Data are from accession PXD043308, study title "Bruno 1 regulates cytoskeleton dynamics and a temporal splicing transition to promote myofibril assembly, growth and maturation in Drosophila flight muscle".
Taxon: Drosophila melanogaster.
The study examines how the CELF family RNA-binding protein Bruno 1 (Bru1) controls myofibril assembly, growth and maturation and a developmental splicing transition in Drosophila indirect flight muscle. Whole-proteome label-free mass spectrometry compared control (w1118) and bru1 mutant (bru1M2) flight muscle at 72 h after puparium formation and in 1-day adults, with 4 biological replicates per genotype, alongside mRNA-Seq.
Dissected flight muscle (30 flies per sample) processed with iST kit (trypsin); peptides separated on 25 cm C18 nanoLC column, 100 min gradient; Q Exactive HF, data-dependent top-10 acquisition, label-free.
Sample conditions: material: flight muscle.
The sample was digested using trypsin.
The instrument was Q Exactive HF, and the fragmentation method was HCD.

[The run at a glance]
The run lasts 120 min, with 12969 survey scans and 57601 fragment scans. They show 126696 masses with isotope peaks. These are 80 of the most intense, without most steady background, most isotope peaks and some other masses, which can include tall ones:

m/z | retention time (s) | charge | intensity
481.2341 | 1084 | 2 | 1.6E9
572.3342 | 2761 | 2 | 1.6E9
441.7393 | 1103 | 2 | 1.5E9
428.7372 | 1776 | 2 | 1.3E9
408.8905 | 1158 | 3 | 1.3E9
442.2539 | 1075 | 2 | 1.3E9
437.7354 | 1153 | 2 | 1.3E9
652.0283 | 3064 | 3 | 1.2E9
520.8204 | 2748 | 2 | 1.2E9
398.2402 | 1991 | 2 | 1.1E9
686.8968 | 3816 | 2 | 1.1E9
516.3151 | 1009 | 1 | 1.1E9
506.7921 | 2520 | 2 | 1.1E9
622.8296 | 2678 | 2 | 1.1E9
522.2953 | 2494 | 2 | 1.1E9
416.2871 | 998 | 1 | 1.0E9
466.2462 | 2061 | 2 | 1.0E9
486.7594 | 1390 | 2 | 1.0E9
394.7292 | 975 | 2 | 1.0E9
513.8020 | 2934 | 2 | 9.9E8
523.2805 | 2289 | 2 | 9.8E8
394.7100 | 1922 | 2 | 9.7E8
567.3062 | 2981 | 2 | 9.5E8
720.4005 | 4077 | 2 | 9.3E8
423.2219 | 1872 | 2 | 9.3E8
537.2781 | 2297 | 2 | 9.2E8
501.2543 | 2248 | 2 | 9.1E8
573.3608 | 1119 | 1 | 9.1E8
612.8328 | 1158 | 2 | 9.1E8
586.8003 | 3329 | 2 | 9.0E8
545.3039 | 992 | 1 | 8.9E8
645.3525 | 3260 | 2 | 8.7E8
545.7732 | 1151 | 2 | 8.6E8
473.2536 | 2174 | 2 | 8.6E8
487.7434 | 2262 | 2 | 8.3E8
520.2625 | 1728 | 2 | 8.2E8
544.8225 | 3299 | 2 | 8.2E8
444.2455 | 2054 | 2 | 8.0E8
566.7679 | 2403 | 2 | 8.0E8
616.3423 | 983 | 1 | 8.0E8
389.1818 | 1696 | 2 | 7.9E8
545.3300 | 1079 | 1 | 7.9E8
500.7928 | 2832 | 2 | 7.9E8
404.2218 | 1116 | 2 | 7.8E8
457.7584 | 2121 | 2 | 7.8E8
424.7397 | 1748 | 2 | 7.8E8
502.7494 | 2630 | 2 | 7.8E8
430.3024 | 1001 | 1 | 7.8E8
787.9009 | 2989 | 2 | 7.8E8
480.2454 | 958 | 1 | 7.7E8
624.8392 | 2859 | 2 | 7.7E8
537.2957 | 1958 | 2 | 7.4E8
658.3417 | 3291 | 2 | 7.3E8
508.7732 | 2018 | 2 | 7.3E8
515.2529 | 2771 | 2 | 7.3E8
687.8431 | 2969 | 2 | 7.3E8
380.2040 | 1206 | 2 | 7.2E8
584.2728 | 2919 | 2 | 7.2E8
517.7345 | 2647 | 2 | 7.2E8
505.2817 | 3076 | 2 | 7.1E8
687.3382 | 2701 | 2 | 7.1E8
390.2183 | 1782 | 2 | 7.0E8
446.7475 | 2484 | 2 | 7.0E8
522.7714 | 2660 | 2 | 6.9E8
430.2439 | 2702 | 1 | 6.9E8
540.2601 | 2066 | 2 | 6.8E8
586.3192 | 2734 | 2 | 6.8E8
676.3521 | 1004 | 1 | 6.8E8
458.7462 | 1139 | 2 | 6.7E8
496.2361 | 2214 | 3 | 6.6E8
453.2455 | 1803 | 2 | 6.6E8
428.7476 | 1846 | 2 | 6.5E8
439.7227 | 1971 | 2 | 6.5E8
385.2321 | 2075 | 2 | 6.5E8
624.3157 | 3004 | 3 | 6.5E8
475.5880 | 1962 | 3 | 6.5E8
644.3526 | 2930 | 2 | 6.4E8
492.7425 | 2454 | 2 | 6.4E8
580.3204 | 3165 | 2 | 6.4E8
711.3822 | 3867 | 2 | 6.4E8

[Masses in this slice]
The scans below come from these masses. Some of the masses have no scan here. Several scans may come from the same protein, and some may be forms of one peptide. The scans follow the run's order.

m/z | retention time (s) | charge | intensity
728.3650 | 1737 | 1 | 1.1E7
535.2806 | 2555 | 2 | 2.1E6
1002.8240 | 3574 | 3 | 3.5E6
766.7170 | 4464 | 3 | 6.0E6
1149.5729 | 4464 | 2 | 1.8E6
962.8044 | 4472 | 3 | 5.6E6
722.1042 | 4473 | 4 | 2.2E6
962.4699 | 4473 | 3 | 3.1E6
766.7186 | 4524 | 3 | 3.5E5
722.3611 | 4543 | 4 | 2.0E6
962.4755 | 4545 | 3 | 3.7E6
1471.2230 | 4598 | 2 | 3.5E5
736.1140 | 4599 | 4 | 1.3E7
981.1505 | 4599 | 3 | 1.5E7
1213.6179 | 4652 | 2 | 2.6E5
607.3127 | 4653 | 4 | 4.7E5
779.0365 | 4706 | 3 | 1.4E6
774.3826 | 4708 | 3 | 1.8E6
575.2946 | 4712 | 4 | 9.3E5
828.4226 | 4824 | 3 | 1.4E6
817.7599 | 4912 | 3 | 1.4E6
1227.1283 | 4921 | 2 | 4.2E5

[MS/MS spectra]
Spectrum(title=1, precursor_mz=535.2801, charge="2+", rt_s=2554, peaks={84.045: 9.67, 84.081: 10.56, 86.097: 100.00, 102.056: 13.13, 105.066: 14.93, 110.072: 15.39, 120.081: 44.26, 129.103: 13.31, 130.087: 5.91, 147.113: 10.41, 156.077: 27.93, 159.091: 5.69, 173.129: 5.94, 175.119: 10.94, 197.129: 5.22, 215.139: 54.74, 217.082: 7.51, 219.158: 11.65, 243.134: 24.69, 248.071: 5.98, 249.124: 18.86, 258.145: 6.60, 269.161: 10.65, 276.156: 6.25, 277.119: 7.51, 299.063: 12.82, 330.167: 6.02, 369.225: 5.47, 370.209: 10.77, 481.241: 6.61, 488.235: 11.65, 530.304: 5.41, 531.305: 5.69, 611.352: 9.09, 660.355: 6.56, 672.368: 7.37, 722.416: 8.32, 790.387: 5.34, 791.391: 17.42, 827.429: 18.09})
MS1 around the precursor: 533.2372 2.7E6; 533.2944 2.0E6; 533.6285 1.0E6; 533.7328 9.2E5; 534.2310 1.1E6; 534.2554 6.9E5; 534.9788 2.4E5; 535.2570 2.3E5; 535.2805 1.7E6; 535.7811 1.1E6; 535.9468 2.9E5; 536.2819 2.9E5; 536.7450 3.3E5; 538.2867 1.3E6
Peptide: LESELQTLH (prob. 99%)
Source protein: Myosin heavy chain, muscle (Mhc, P05661)
Annotation: imm. E-H2O at 84.045 | imm. L/I at 86.097 | imm. E at 102.056 | imm. H at 110.072 | y1 at 156.077 | a2 at 215.139 | int ES at 217.082 | b2 at 243.134 | y2 at 269.161 | b3 at 330.167 | y3 at 370.209 | y4-NH3 at 481.241 | y5 at 611.352 | y7 at 827.429

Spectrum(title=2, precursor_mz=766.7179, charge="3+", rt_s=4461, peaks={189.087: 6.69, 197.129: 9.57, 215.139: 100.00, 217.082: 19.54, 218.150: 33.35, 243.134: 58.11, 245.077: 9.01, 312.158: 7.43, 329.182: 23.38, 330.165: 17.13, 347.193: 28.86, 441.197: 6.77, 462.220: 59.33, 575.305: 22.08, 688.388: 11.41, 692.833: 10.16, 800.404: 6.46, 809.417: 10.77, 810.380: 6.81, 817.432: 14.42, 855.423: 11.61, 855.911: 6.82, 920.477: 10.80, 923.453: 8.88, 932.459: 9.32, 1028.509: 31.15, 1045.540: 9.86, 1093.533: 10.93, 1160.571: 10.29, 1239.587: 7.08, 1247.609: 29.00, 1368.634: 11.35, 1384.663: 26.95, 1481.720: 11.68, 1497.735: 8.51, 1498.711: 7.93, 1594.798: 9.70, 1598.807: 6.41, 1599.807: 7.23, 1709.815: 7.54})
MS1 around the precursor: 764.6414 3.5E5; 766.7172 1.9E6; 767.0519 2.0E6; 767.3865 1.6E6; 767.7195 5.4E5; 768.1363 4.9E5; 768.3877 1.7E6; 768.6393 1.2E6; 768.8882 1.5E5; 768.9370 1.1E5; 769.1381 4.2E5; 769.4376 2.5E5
Relative to scan 1, the neutral mass is about 1228.59 Da heavier. Shared peaks include that scan's b2 and b3. Shifted by that mass: that scan's y1 to 1384.663 (y12 here), y2 to 1497.735 (y13 here), y3 to 1598.807 (y14 here).
Peptide: LESELQTLHSDLDELLN(+0.98)EAK (prob. 99%)
Source protein: Myosin heavy chain, muscle (Mhc, P05661)
Annotation: int ES-CO at 189.087 | a2 at 215.139 | int ES at 217.082 | y2 at 218.150 | b2 at 243.134 | int DE at 245.077 | b3-H2O at 312.158 | y3-H2O at 329.182 | b3 at 330.165 | y3 at 347.193 | b4-H2O at 441.197 | y4 at 462.220 | y5 at 575.305 | y6 at 688.388 | y12^2 at 692.833 | y7-NH3 at 800.404 | y7 at 817.432 | y15-NH3^2 at 855.423 | y16^2 at 920.477 | y8 at 932.459 | y18^2 at 1028.509 | y9 at 1045.540 | y10 at 1160.571 | y11 at 1247.609 | y12 at 1384.663 | b13 at 1481.720 | y13 at 1497.735 | y14 at 1598.807 | y14+i at 1599.807 | y15-NH3 at 1709.815

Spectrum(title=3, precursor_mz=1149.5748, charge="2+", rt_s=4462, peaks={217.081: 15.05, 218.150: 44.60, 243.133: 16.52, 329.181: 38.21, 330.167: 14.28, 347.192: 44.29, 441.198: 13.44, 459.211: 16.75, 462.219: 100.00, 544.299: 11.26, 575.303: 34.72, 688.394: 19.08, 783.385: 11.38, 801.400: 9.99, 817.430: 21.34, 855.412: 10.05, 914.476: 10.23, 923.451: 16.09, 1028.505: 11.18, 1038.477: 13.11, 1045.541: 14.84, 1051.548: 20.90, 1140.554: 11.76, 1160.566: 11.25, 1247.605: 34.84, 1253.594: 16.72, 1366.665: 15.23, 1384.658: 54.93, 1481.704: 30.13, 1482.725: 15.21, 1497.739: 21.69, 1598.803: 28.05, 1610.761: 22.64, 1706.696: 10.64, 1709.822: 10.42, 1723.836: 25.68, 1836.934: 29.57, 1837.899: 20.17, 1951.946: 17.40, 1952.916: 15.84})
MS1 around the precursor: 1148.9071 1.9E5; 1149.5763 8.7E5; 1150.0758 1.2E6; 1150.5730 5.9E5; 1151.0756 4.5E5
The same neutral mass as scan 2, at another charge and at about the same time. The peaks in common include scan 2's y7, y9, y10, y11, y12, y13, y14 and y18^2.
Peptide: LESELQTLHSDLDELLN(+0.98)EAK (prob. 99%)
Source protein: Myosin heavy chain, muscle (Mhc, P05661)
Annotation: int ES at 217.081 | y2 at 218.150 | b2 at 243.133 | y3-H2O at 329.181 | b3 at 330.167 | y3 at 347.192 | b4-H2O at 441.198 | b4 at 459.211 | y4 at 462.219 | y5 at 575.303 | y6 at 688.394 | b7-H2O at 783.385 | b7 at 801.400 | y7 at 817.430 | y15-NH3^2 at 855.412 | b8 at 914.476 | y18^2 at 1028.505 | y9 at 1045.541 | b9 at 1051.548 | prec-H2O^2 at 1140.554 | y10 at 1160.566 | y11 at 1247.605 | b11 at 1253.594 | b12 at 1366.665 | y12 at 1384.658 | b13 at 1481.704 | y13 at 1497.739 | y14 at 1598.803 | b14 at 1610.761 | y15-NH3 at 1709.822 | b15 at 1723.836 | b16 at 1836.934 | b17 at 1951.946

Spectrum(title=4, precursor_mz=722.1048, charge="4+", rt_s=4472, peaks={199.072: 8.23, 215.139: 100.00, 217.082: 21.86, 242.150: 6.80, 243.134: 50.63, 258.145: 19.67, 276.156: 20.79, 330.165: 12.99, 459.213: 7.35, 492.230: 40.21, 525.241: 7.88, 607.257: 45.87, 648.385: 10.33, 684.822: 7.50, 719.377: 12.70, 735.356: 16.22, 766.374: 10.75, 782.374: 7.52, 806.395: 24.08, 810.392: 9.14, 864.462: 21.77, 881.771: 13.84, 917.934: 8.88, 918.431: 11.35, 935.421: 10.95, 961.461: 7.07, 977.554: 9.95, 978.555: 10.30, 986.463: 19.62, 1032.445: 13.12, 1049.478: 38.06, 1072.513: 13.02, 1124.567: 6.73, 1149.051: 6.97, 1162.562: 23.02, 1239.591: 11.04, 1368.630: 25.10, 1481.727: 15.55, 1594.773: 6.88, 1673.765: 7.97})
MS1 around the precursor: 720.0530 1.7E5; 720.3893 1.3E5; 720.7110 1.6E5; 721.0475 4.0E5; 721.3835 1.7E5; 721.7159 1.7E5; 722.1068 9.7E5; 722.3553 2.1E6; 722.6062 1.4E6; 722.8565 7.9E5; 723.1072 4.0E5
Against scan 3, the neutral mass is about 587.26 Da heavier. Recurring here: that scan's b2, b3, b4 and b13. Shifted by that mass: that scan's y4 to 1049.478 (y9 here), y5 to 1162.562 (y10 here).
Peptide: LESELQTLHSDLDELLNEAKN(+0.98)SEEK (prob. 98%)
Source protein: Myosin heavy chain, muscle (Mhc, P05661)
Annotation: int ES-H2O at 199.072 | a2 at 215.139 | int ES at 217.082 | int LQ at 242.150 | b2 at 243.134 | y2-H2O at 258.145 | y2 at 276.156 | b3 at 330.165 | b4 at 459.213 | y4 at 492.230 | y9^2 at 525.241 | y5 at 607.257 | y6 at 735.356 | y7 at 806.395 | y23^3 at 881.771 | y16^2 at 917.934 | y16^2+i at 918.431 | y8 at 935.421 | y17^2 at 986.463 | y9-NH3 at 1032.445 | y9 at 1049.478 | y20-NH3^2 at 1149.051 | y10 at 1162.562 | b13 at 1481.727

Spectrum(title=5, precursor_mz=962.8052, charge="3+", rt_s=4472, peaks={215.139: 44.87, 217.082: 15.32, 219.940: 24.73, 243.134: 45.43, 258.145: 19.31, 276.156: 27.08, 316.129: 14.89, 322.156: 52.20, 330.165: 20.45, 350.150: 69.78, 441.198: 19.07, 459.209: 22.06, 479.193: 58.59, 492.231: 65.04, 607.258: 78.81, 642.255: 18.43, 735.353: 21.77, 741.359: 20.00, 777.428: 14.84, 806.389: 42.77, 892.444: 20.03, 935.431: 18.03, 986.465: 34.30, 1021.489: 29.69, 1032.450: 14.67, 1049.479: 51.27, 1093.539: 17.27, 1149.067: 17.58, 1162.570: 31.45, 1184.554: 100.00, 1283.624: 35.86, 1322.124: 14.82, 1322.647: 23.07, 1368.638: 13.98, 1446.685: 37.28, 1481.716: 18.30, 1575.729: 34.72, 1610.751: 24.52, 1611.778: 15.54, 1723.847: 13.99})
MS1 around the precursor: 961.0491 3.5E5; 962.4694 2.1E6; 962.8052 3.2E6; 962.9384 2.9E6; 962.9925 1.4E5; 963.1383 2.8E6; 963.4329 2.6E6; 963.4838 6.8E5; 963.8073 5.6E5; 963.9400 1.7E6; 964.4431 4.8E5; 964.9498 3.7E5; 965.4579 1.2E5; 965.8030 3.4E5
Peptide: LESELQTLHSDLDELLNEAKN(+0.98)SEEK at M+1 (prob. 90%)
Source protein: Myosin heavy chain, muscle (Mhc, P05661)
Annotation: a2 at 215.139 | int ES at 217.082 | b2 at 243.134 | y2-H2O at 258.145 | y2 at 276.156 | b3 at 330.165 | b4-H2O at 441.198 | b4 at 459.209 | y4 at 492.231 | y5 at 607.258 | y6 at 735.353 | b13^2 at 741.359 | y7 at 806.389 | y8 at 935.431 | y17^2 at 986.465 | y9-NH3 at 1032.450 | y9 at 1049.479 | y19^2 at 1093.539 | y10 at 1162.570 | y23^2 at 1322.124 | b13 at 1481.716 | b14 at 1610.751 | b15 at 1723.847

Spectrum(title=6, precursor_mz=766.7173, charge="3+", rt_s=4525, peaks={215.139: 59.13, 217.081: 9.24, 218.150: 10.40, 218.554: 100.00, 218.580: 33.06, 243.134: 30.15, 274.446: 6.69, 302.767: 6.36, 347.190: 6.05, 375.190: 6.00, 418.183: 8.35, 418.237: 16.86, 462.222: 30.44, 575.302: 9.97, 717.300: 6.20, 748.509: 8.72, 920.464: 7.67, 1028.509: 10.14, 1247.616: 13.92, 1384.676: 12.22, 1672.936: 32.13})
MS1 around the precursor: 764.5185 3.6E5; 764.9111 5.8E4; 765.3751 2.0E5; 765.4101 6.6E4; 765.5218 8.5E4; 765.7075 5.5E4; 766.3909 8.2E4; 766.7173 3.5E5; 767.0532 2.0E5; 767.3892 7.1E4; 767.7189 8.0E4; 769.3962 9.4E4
Same precursor as scan 2. Recurring here: that scan's y2, y3, y4, y5, y11, y12, y16^2 and y18^2.
Peptide: LESELQTLHSDLDELLN(+0.98)EAK (prob. 90%)
Source protein: Myosin heavy chain, muscle (Mhc, P05661)
Annotation: a2 at 215.139 | int ES at 217.081 | y2 at 218.150 | b2 at 243.134 | y3 at 347.190 | y4 at 462.222 | y5 at 575.302 | y16^2 at 920.464 | y18^2 at 1028.509 | y11 at 1247.616 | y12 at 1384.676

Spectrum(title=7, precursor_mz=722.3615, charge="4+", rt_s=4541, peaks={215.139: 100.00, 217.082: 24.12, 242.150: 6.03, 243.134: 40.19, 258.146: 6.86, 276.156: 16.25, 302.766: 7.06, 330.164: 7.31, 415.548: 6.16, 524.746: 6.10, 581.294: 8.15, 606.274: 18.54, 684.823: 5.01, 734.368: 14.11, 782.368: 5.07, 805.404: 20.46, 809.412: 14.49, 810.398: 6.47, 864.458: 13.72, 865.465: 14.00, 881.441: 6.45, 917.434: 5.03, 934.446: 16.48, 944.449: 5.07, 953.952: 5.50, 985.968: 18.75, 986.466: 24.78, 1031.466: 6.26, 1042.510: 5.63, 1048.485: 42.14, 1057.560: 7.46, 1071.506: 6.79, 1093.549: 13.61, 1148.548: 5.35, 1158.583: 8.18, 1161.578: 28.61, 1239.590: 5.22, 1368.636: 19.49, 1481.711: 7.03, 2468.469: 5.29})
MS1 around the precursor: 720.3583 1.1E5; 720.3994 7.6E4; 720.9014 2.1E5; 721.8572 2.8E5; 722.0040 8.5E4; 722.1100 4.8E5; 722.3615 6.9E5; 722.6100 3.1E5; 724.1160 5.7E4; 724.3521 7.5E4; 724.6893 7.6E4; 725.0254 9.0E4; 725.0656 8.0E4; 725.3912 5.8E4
Peptide: LESELQTLHSDLDELLNEAKNSEEK at M+2 (prob. 99%)
Source protein: Myosin heavy chain, muscle (Mhc, P05661)
Annotation: a2 at 215.139 | int ES at 217.082 | int LQ at 242.150 | b2 at 243.134 | y2-H2O at 258.146 | y2 at 276.156 | b3 at 330.164 | y9^2 at 524.746 | y10^2 at 581.294 | y5 at 606.274 | y6 at 734.368 | y7 at 805.404 | y21^3 at 809.412 | y23^3 at 881.441 | y16^2 at 917.434 | y8 at 934.446 | y17^2 at 985.968 | y17^2+i at 986.466 | y9-NH3 at 1031.466 | y18^2 at 1042.510 | y9 at 1048.485 | y20-NH3^2 at 1148.548 | y10 at 1161.578 | b13 at 1481.711

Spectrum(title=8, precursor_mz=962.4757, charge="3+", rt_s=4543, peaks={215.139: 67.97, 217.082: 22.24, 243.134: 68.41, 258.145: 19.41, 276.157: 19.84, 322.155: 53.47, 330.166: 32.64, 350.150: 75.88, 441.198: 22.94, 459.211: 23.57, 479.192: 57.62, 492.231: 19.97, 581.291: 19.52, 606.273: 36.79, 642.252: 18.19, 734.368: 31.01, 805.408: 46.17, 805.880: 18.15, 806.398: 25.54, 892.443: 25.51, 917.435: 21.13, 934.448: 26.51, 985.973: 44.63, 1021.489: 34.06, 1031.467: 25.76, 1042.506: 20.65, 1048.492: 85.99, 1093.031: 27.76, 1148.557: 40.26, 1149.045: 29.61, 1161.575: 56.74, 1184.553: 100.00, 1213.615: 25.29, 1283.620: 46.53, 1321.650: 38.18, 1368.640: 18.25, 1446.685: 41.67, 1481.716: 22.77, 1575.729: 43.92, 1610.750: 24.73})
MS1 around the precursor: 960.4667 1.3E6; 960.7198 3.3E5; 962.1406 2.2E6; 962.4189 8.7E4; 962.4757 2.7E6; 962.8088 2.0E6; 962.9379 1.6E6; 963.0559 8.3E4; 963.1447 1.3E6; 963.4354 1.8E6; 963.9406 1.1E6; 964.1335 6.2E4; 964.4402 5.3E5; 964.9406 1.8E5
Peptide: LESELQTLHSDLDELLNEAKNSEEK at M+1 (prob. 99%)
Source protein: Myosin heavy chain, muscle (Mhc, P05661)
Annotation: a2 at 215.139 | int ES at 217.082 | b2 at 243.134 | y2-H2O at 258.145 | y2 at 276.157 | b3 at 330.166 | b4-H2O at 441.198 | b4 at 459.211 | y4 at 492.231 | y10^2 at 581.291 | y5 at 606.273 | y6 at 734.368 | y7 at 805.408 | b14^2 at 805.880 | y16^2 at 917.435 | y8 at 934.448 | y17^2 at 985.973 | y9-NH3 at 1031.467 | y18^2 at 1042.506 | y9 at 1048.492 | y19^2 at 1093.031 | y20-NH3^2 at 1148.557 | y10 at 1161.575 | y21^2 at 1213.615 | y23^2 at 1321.650 | b13 at 1481.716 | b14 at 1610.750

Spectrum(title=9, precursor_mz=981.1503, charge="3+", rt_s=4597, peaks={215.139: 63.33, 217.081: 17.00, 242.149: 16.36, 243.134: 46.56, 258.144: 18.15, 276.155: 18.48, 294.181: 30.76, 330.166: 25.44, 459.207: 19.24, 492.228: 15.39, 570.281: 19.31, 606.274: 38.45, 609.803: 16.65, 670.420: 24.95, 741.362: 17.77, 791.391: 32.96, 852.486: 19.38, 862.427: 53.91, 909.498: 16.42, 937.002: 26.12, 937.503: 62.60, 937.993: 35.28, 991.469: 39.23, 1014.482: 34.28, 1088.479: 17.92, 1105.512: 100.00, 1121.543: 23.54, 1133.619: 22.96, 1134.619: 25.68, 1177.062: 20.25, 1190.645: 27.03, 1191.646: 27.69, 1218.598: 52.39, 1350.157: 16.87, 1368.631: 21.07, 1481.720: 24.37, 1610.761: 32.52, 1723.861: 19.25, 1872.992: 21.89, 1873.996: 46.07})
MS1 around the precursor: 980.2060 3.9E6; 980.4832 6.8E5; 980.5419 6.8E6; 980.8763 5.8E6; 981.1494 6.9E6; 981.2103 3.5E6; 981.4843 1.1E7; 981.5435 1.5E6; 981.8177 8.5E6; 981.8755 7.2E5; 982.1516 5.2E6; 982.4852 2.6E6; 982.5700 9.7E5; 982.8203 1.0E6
Compared with scan 4, this peptide measures about 56.04 Da heavier. Recurring here: scan 4's b2, b3, b4, b13, y2 and y4. Shifted by that mass: scan 4's y6 to 791.391, y7 to 862.427, y8 to 991.469, y9 to 1105.512, y10 to 1218.598.
Peptide: LESELQTLHSDLDELLNEAK(+57.02)NSEEK (prob. 90%)
Source protein: Myosin heavy chain, muscle (Mhc, P05661)
Annotation: a2 at 215.139 | int ES at 217.081 | int LQ at 242.149 | b2 at 243.134 | y2-H2O at 258.144 | y2 at 276.155 | b3 at 330.166 | b4 at 459.207 | y4 at 492.228 | y5 at 606.274 | y10^2 at 609.803 | b13^2 at 741.362 | y6 at 791.391 | y7 at 862.427 | y8 at 991.469 | y17^2 at 1014.482 | y9-NH3 at 1088.479 | y9 at 1105.512 | y19^2 at 1121.543 | y20-NH3^2 at 1177.062 | y10 at 1218.598 | y23^2 at 1350.157 | b13 at 1481.720 | b14 at 1610.761

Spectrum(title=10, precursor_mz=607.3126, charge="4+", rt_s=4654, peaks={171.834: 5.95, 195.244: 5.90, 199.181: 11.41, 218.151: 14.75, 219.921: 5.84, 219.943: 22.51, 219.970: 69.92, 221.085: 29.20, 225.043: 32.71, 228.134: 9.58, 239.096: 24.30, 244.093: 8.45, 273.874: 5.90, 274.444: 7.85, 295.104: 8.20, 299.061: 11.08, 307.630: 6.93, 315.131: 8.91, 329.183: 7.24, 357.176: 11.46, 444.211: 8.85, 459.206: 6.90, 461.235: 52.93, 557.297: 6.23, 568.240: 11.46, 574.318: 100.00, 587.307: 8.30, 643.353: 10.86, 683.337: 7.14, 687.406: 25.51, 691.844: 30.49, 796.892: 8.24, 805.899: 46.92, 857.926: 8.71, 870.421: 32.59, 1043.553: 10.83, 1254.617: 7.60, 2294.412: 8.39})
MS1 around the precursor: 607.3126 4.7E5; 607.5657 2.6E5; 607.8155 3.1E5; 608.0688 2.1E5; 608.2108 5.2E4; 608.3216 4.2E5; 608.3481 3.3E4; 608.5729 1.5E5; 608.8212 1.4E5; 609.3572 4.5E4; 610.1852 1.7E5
Peptide: KLESELQ(+0.98)TLHSDLDELLNEAK (prob. 85%)
Source protein: Myosin heavy chain, muscle (Mhc, P05661)
Annotation: y2 at 218.151 | int LN at 228.134 | int NE at 244.093 | int NEA at 315.131 | y3-H2O at 329.183 | int LNE at 357.176 | y4-NH3 at 444.211 | int LESE at 459.206 | y4 at 461.235 | y5-NH3 at 557.297 | y5 at 574.318 | b5 at 587.307 | b12-NH3^2 at 683.337 | y6 at 687.406 | b12^2 at 691.844 | b14-H2O^2 at 796.892 | b14^2 at 805.899 | b15^2 at 870.421 | b9 at 1043.553

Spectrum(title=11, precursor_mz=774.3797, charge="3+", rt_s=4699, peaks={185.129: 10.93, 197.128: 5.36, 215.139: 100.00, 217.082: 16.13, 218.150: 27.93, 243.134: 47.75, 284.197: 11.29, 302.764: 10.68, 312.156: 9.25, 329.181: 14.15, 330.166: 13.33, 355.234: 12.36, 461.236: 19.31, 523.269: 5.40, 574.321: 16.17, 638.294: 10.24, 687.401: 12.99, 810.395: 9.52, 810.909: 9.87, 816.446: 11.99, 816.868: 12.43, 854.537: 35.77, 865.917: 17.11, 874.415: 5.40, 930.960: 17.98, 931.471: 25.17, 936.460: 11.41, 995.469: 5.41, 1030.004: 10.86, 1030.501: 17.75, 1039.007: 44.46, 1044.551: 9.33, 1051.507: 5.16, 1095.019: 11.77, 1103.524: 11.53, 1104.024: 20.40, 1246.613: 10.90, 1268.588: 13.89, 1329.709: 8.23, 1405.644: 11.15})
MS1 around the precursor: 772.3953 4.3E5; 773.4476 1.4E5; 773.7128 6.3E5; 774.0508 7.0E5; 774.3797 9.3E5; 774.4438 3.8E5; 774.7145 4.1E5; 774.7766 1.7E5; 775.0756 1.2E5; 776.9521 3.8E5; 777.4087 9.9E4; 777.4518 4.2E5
Against scan 3, the neutral mass is about 22.98 Da heavier. Shared peaks include that scan's b2, b3 and y2.
Peptide: LESELQTLHSDLDELLNEAK, carrying an aluminium ion in place of three protons (+23.958 Da) at an undetermined site (prob. 90%)
Source protein: Myosin heavy chain, muscle (Mhc, P05661)
Annotation: a2 at 215.139 | int ES at 217.082 | y2 at 218.150 | b2 at 243.134 | b3-H2O at 312.156 | y3-H2O at 329.181 | b3 at 330.166 | y4 at 461.236 | y5 at 574.321 | y6 at 687.401 | y7 at 816.446 | b15^2 at 874.415 | b16^2 at 930.960 | y8 at 931.471 | y9 at 1044.551 | y11 at 1246.613

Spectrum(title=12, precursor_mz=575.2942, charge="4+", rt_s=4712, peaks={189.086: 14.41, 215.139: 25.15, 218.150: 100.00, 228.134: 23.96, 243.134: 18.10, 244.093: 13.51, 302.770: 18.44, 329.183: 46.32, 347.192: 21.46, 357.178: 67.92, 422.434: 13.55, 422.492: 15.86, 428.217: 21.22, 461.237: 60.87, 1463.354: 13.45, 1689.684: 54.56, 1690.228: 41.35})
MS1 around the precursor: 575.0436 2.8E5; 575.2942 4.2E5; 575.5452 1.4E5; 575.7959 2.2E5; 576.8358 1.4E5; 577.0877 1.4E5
Peptide: LESELQTLHSDLDELLNEAK at M+1 (prob. 60%)
Source protein: Myosin heavy chain, muscle (Mhc, P05661), if the peptide is right
Annotation: a2 at 215.139 | y2 at 218.150 | int LN at 228.134 | b2 at 243.134 | int NE at 244.093 | y3-H2O at 329.183 | y3 at 347.192 | int LNE at 357.178 | int LNEA at 428.217 | y4 at 461.237

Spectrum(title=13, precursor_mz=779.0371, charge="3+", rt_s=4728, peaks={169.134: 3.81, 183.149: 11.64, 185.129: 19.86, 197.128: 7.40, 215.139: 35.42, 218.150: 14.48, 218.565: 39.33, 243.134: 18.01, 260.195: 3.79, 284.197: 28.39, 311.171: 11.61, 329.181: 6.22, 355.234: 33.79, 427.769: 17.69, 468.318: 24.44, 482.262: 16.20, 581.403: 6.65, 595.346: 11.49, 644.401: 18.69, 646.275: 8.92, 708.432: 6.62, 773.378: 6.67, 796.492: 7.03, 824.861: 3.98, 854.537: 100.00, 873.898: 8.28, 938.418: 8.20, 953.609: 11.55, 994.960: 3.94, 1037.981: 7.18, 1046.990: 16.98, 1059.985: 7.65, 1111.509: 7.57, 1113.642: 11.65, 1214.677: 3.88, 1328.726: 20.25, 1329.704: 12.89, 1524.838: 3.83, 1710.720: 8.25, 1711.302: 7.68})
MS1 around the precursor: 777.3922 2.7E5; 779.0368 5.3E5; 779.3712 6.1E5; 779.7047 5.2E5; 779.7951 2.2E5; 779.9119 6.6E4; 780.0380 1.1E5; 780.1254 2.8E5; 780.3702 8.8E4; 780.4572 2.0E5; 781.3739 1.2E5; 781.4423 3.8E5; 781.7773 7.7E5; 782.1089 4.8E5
Peptide: LESELQTLHSDLDELLNEAK, carrying a calcium ion in place of two protons (+37.947 Da) at an undetermined site (prob. 40%)
Source protein: Myosin heavy chain, muscle (Mhc, P05661), if the peptide is right
Annotation: a2 at 215.139 | y2 at 218.150 | b2 at 243.134 | y3-H2O at 329.181 | b11^2 at 646.275 | b14^2 at 824.861 | b17^2 at 994.960 | y18-H2O^2 at 1037.981 | y18^2 at 1046.990 | y19^2 at 1111.509

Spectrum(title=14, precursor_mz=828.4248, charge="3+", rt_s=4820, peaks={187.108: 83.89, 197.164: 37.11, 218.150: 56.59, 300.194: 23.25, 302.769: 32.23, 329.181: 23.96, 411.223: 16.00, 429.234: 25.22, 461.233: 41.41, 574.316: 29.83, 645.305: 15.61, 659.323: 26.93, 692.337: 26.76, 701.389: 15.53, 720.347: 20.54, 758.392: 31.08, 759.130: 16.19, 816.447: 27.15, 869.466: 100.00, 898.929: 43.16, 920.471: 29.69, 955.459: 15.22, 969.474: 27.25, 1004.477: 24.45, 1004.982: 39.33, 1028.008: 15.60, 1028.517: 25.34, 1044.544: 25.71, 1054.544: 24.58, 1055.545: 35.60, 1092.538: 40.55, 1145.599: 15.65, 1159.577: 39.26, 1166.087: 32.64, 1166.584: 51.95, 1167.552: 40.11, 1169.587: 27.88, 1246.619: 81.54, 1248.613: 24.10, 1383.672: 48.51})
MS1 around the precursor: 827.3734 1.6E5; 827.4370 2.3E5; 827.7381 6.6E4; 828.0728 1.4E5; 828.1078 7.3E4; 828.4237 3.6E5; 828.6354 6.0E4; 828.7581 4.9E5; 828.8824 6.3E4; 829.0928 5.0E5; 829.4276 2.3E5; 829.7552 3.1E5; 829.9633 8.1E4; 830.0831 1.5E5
Against scan 10, this peptide measures about 57.03 Da heavier. The peaks in common include that scan's y2, y4 and y5. Shifted by that mass, divided by the ion's charge: that scan's b12^2 to 720.347, b15^2 to 898.929.
Peptide: K(+58.01)LESELQTLHSDLDELLNEAK (prob. 75%)
Source protein: Myosin heavy chain, muscle (Mhc, P05661), if the peptide is right
Annotation: y2 at 218.150 | b2 at 300.194 | y3-H2O at 329.181 | b3-H2O at 411.223 | b3 at 429.234 | y4 at 461.233 | y5 at 574.316 | b5 at 645.305 | y12^2 at 692.337 | b12^2 at 720.347 | b6 at 758.392 | y7 at 816.447 | b15^2 at 898.929 | b16^2 at 955.459 | b8-H2O at 969.474 | y18^2 at 1028.008 | y18^2+i at 1028.517 | y9 at 1044.544 | y19^2 at 1092.538 | y10 at 1159.577 | y11 at 1246.619 | y12 at 1383.672

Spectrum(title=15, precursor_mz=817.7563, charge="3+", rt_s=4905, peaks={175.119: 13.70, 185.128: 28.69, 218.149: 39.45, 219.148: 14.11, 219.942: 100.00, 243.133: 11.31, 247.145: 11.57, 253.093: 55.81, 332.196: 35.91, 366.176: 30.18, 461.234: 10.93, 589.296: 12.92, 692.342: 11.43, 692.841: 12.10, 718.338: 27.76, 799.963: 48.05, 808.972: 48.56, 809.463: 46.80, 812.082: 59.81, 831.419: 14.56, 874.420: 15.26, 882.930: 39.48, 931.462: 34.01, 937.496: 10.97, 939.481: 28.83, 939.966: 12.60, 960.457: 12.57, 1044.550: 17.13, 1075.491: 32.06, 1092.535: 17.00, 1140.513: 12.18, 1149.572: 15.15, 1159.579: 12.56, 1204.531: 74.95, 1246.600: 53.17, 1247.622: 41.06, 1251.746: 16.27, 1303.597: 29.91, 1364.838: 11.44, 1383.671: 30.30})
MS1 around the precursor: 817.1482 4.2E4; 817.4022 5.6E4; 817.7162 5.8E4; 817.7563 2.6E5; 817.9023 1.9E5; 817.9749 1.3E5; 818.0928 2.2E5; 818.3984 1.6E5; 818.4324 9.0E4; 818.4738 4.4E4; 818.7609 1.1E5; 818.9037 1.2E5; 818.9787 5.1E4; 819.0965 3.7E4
Relative to scan 10, the neutral mass is about 25.03 Da heavier. Shared peaks include that scan's y2 and y4. Shifted by that mass, divided by the ion's charge: scan 10's b15^2 to 882.930.
Peptide: (+26.02)-KLESELQTLHSDLDELLNEAK (prob. 85%)
Source protein: Myosin heavy chain, muscle (Mhc, P05661)
Annotation: y2 at 218.149 | y4 at 461.234 | y12^2 at 692.342 | y12^2+i at 692.841 | prec-NH3^3 at 812.082 | b15-NH3^2 at 874.420 | b15^2 at 882.930 | y8 at 931.462 | b8-H2O at 937.496 | b16^2 at 939.481 | y9 at 1044.550 | y19^2 at 1092.535 | y10 at 1159.579 | y11 at 1246.600 | y12 at 1383.671

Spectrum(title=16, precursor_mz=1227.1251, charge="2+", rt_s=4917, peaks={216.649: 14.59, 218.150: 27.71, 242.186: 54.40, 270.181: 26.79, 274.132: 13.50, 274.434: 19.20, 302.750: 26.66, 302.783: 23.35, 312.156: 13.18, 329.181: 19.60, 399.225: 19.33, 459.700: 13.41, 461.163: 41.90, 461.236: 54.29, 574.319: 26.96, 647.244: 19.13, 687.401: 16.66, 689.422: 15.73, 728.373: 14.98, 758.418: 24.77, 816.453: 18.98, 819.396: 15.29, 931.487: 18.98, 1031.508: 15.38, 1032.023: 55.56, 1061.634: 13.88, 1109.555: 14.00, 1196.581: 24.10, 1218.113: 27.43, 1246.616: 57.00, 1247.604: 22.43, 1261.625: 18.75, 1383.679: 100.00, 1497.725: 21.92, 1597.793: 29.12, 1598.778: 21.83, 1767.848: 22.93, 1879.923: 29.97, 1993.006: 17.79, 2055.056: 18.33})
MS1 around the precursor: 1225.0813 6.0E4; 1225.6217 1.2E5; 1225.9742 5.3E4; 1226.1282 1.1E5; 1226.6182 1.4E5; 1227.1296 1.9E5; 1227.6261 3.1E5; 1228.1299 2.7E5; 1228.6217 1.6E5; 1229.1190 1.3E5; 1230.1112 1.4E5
Against scan 15, this peptide measures about 1.99 Da heavier. Shared peaks include scan 15's y2, y4, y11 and y12.
Peptide: K(+27.99)LESELQTLHSDLDELLNEAK (prob. 85%)
Source protein: Myosin heavy chain, muscle (Mhc, P05661)
Annotation: y2 at 218.150 | a2 at 242.186 | b2 at 270.181 | y3-H2O at 329.181 | b3 at 399.225 | y4 at 461.236 | y5 at 574.319 | y6 at 687.401 | b6 at 728.373 | y7 at 816.453 | b14^2 at 819.396 | y8 at 931.487 | b19-H2O^2 at 1109.555 | prec-H2O^2 at 1218.113 | y11 at 1246.616 | y12 at 1383.679 | y14 at 1597.793 | b16 at 1879.923 | b17 at 1993.006 | y18 at 2055.056

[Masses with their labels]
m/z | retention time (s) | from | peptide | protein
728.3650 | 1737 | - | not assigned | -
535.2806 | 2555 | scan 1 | LESELQTLH | Mhc
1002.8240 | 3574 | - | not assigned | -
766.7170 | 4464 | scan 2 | LESELQTLHSDLDELLN(+0.98)EAK | Mhc
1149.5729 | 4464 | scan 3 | LESELQTLHSDLDELLN(+0.98)EAK | Mhc
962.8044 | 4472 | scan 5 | LESELQTLHSDLDELLNEAKN(+0.98)SEEK at M+1 | Mhc
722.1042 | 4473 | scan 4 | LESELQTLHSDLDELLNEAKN(+0.98)SEEK | Mhc
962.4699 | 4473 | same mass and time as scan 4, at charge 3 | LESELQTLHSDLDELLNEAKN(+0.98)SEEK | Mhc
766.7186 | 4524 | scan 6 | LESELQTLHSDLDELLN(+0.98)EAK | Mhc
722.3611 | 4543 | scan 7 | LESELQTLHSDLDELLNEAKNSEEK at M+2 | Mhc
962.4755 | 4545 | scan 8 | LESELQTLHSDLDELLNEAKNSEEK at M+1 | Mhc
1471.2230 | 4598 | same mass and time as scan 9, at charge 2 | LESELQTLHSDLDELLNEAK(+57.02)NSEEK | Mhc
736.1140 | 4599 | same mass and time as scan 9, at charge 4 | LESELQTLHSDLDELLNEAK(+57.02)NSEEK | Mhc
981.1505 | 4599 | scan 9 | LESELQTLHSDLDELLNEAK(+57.02)NSEEK | Mhc
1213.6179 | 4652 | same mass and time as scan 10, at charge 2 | KLESELQ(+0.98)TLHSDLDELLNEAK | Mhc
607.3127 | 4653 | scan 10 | KLESELQ(+0.98)TLHSDLDELLNEAK | Mhc
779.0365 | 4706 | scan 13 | LESELQTLHSDLDELLNEAK with a calcium ion in place of two protons (+37.947 Da) (unlocalised) (only a guess) | Mhc, if the peptide is right
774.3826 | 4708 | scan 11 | LESELQTLHSDLDELLNEAK + an aluminium ion in place of three protons (+23.958 Da) (site open) | Mhc
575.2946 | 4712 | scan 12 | LESELQTLHSDLDELLNEAK at M+1 (uncertain) | Mhc, if the peptide is right
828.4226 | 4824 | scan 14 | K(+58.01)LESELQTLHSDLDELLNEAK (uncertain) | Mhc, if the peptide is right
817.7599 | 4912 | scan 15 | (+26.02)-KLESELQTLHSDLDELLNEAK | Mhc
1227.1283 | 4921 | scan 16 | K(+27.99)LESELQTLHSDLDELLNEAK | Mhc

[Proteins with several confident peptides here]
- Scans 1, 2, 3, 4, 5, 6, 7, 8, 9, 10, 11, 15 and 16: 4 peptides of Myosin heavy chain, muscle (Mhc, P05661). These scans cover residues 1728-1753 of its 1962 residues. Scans 12, 13 and 14 may belong here too.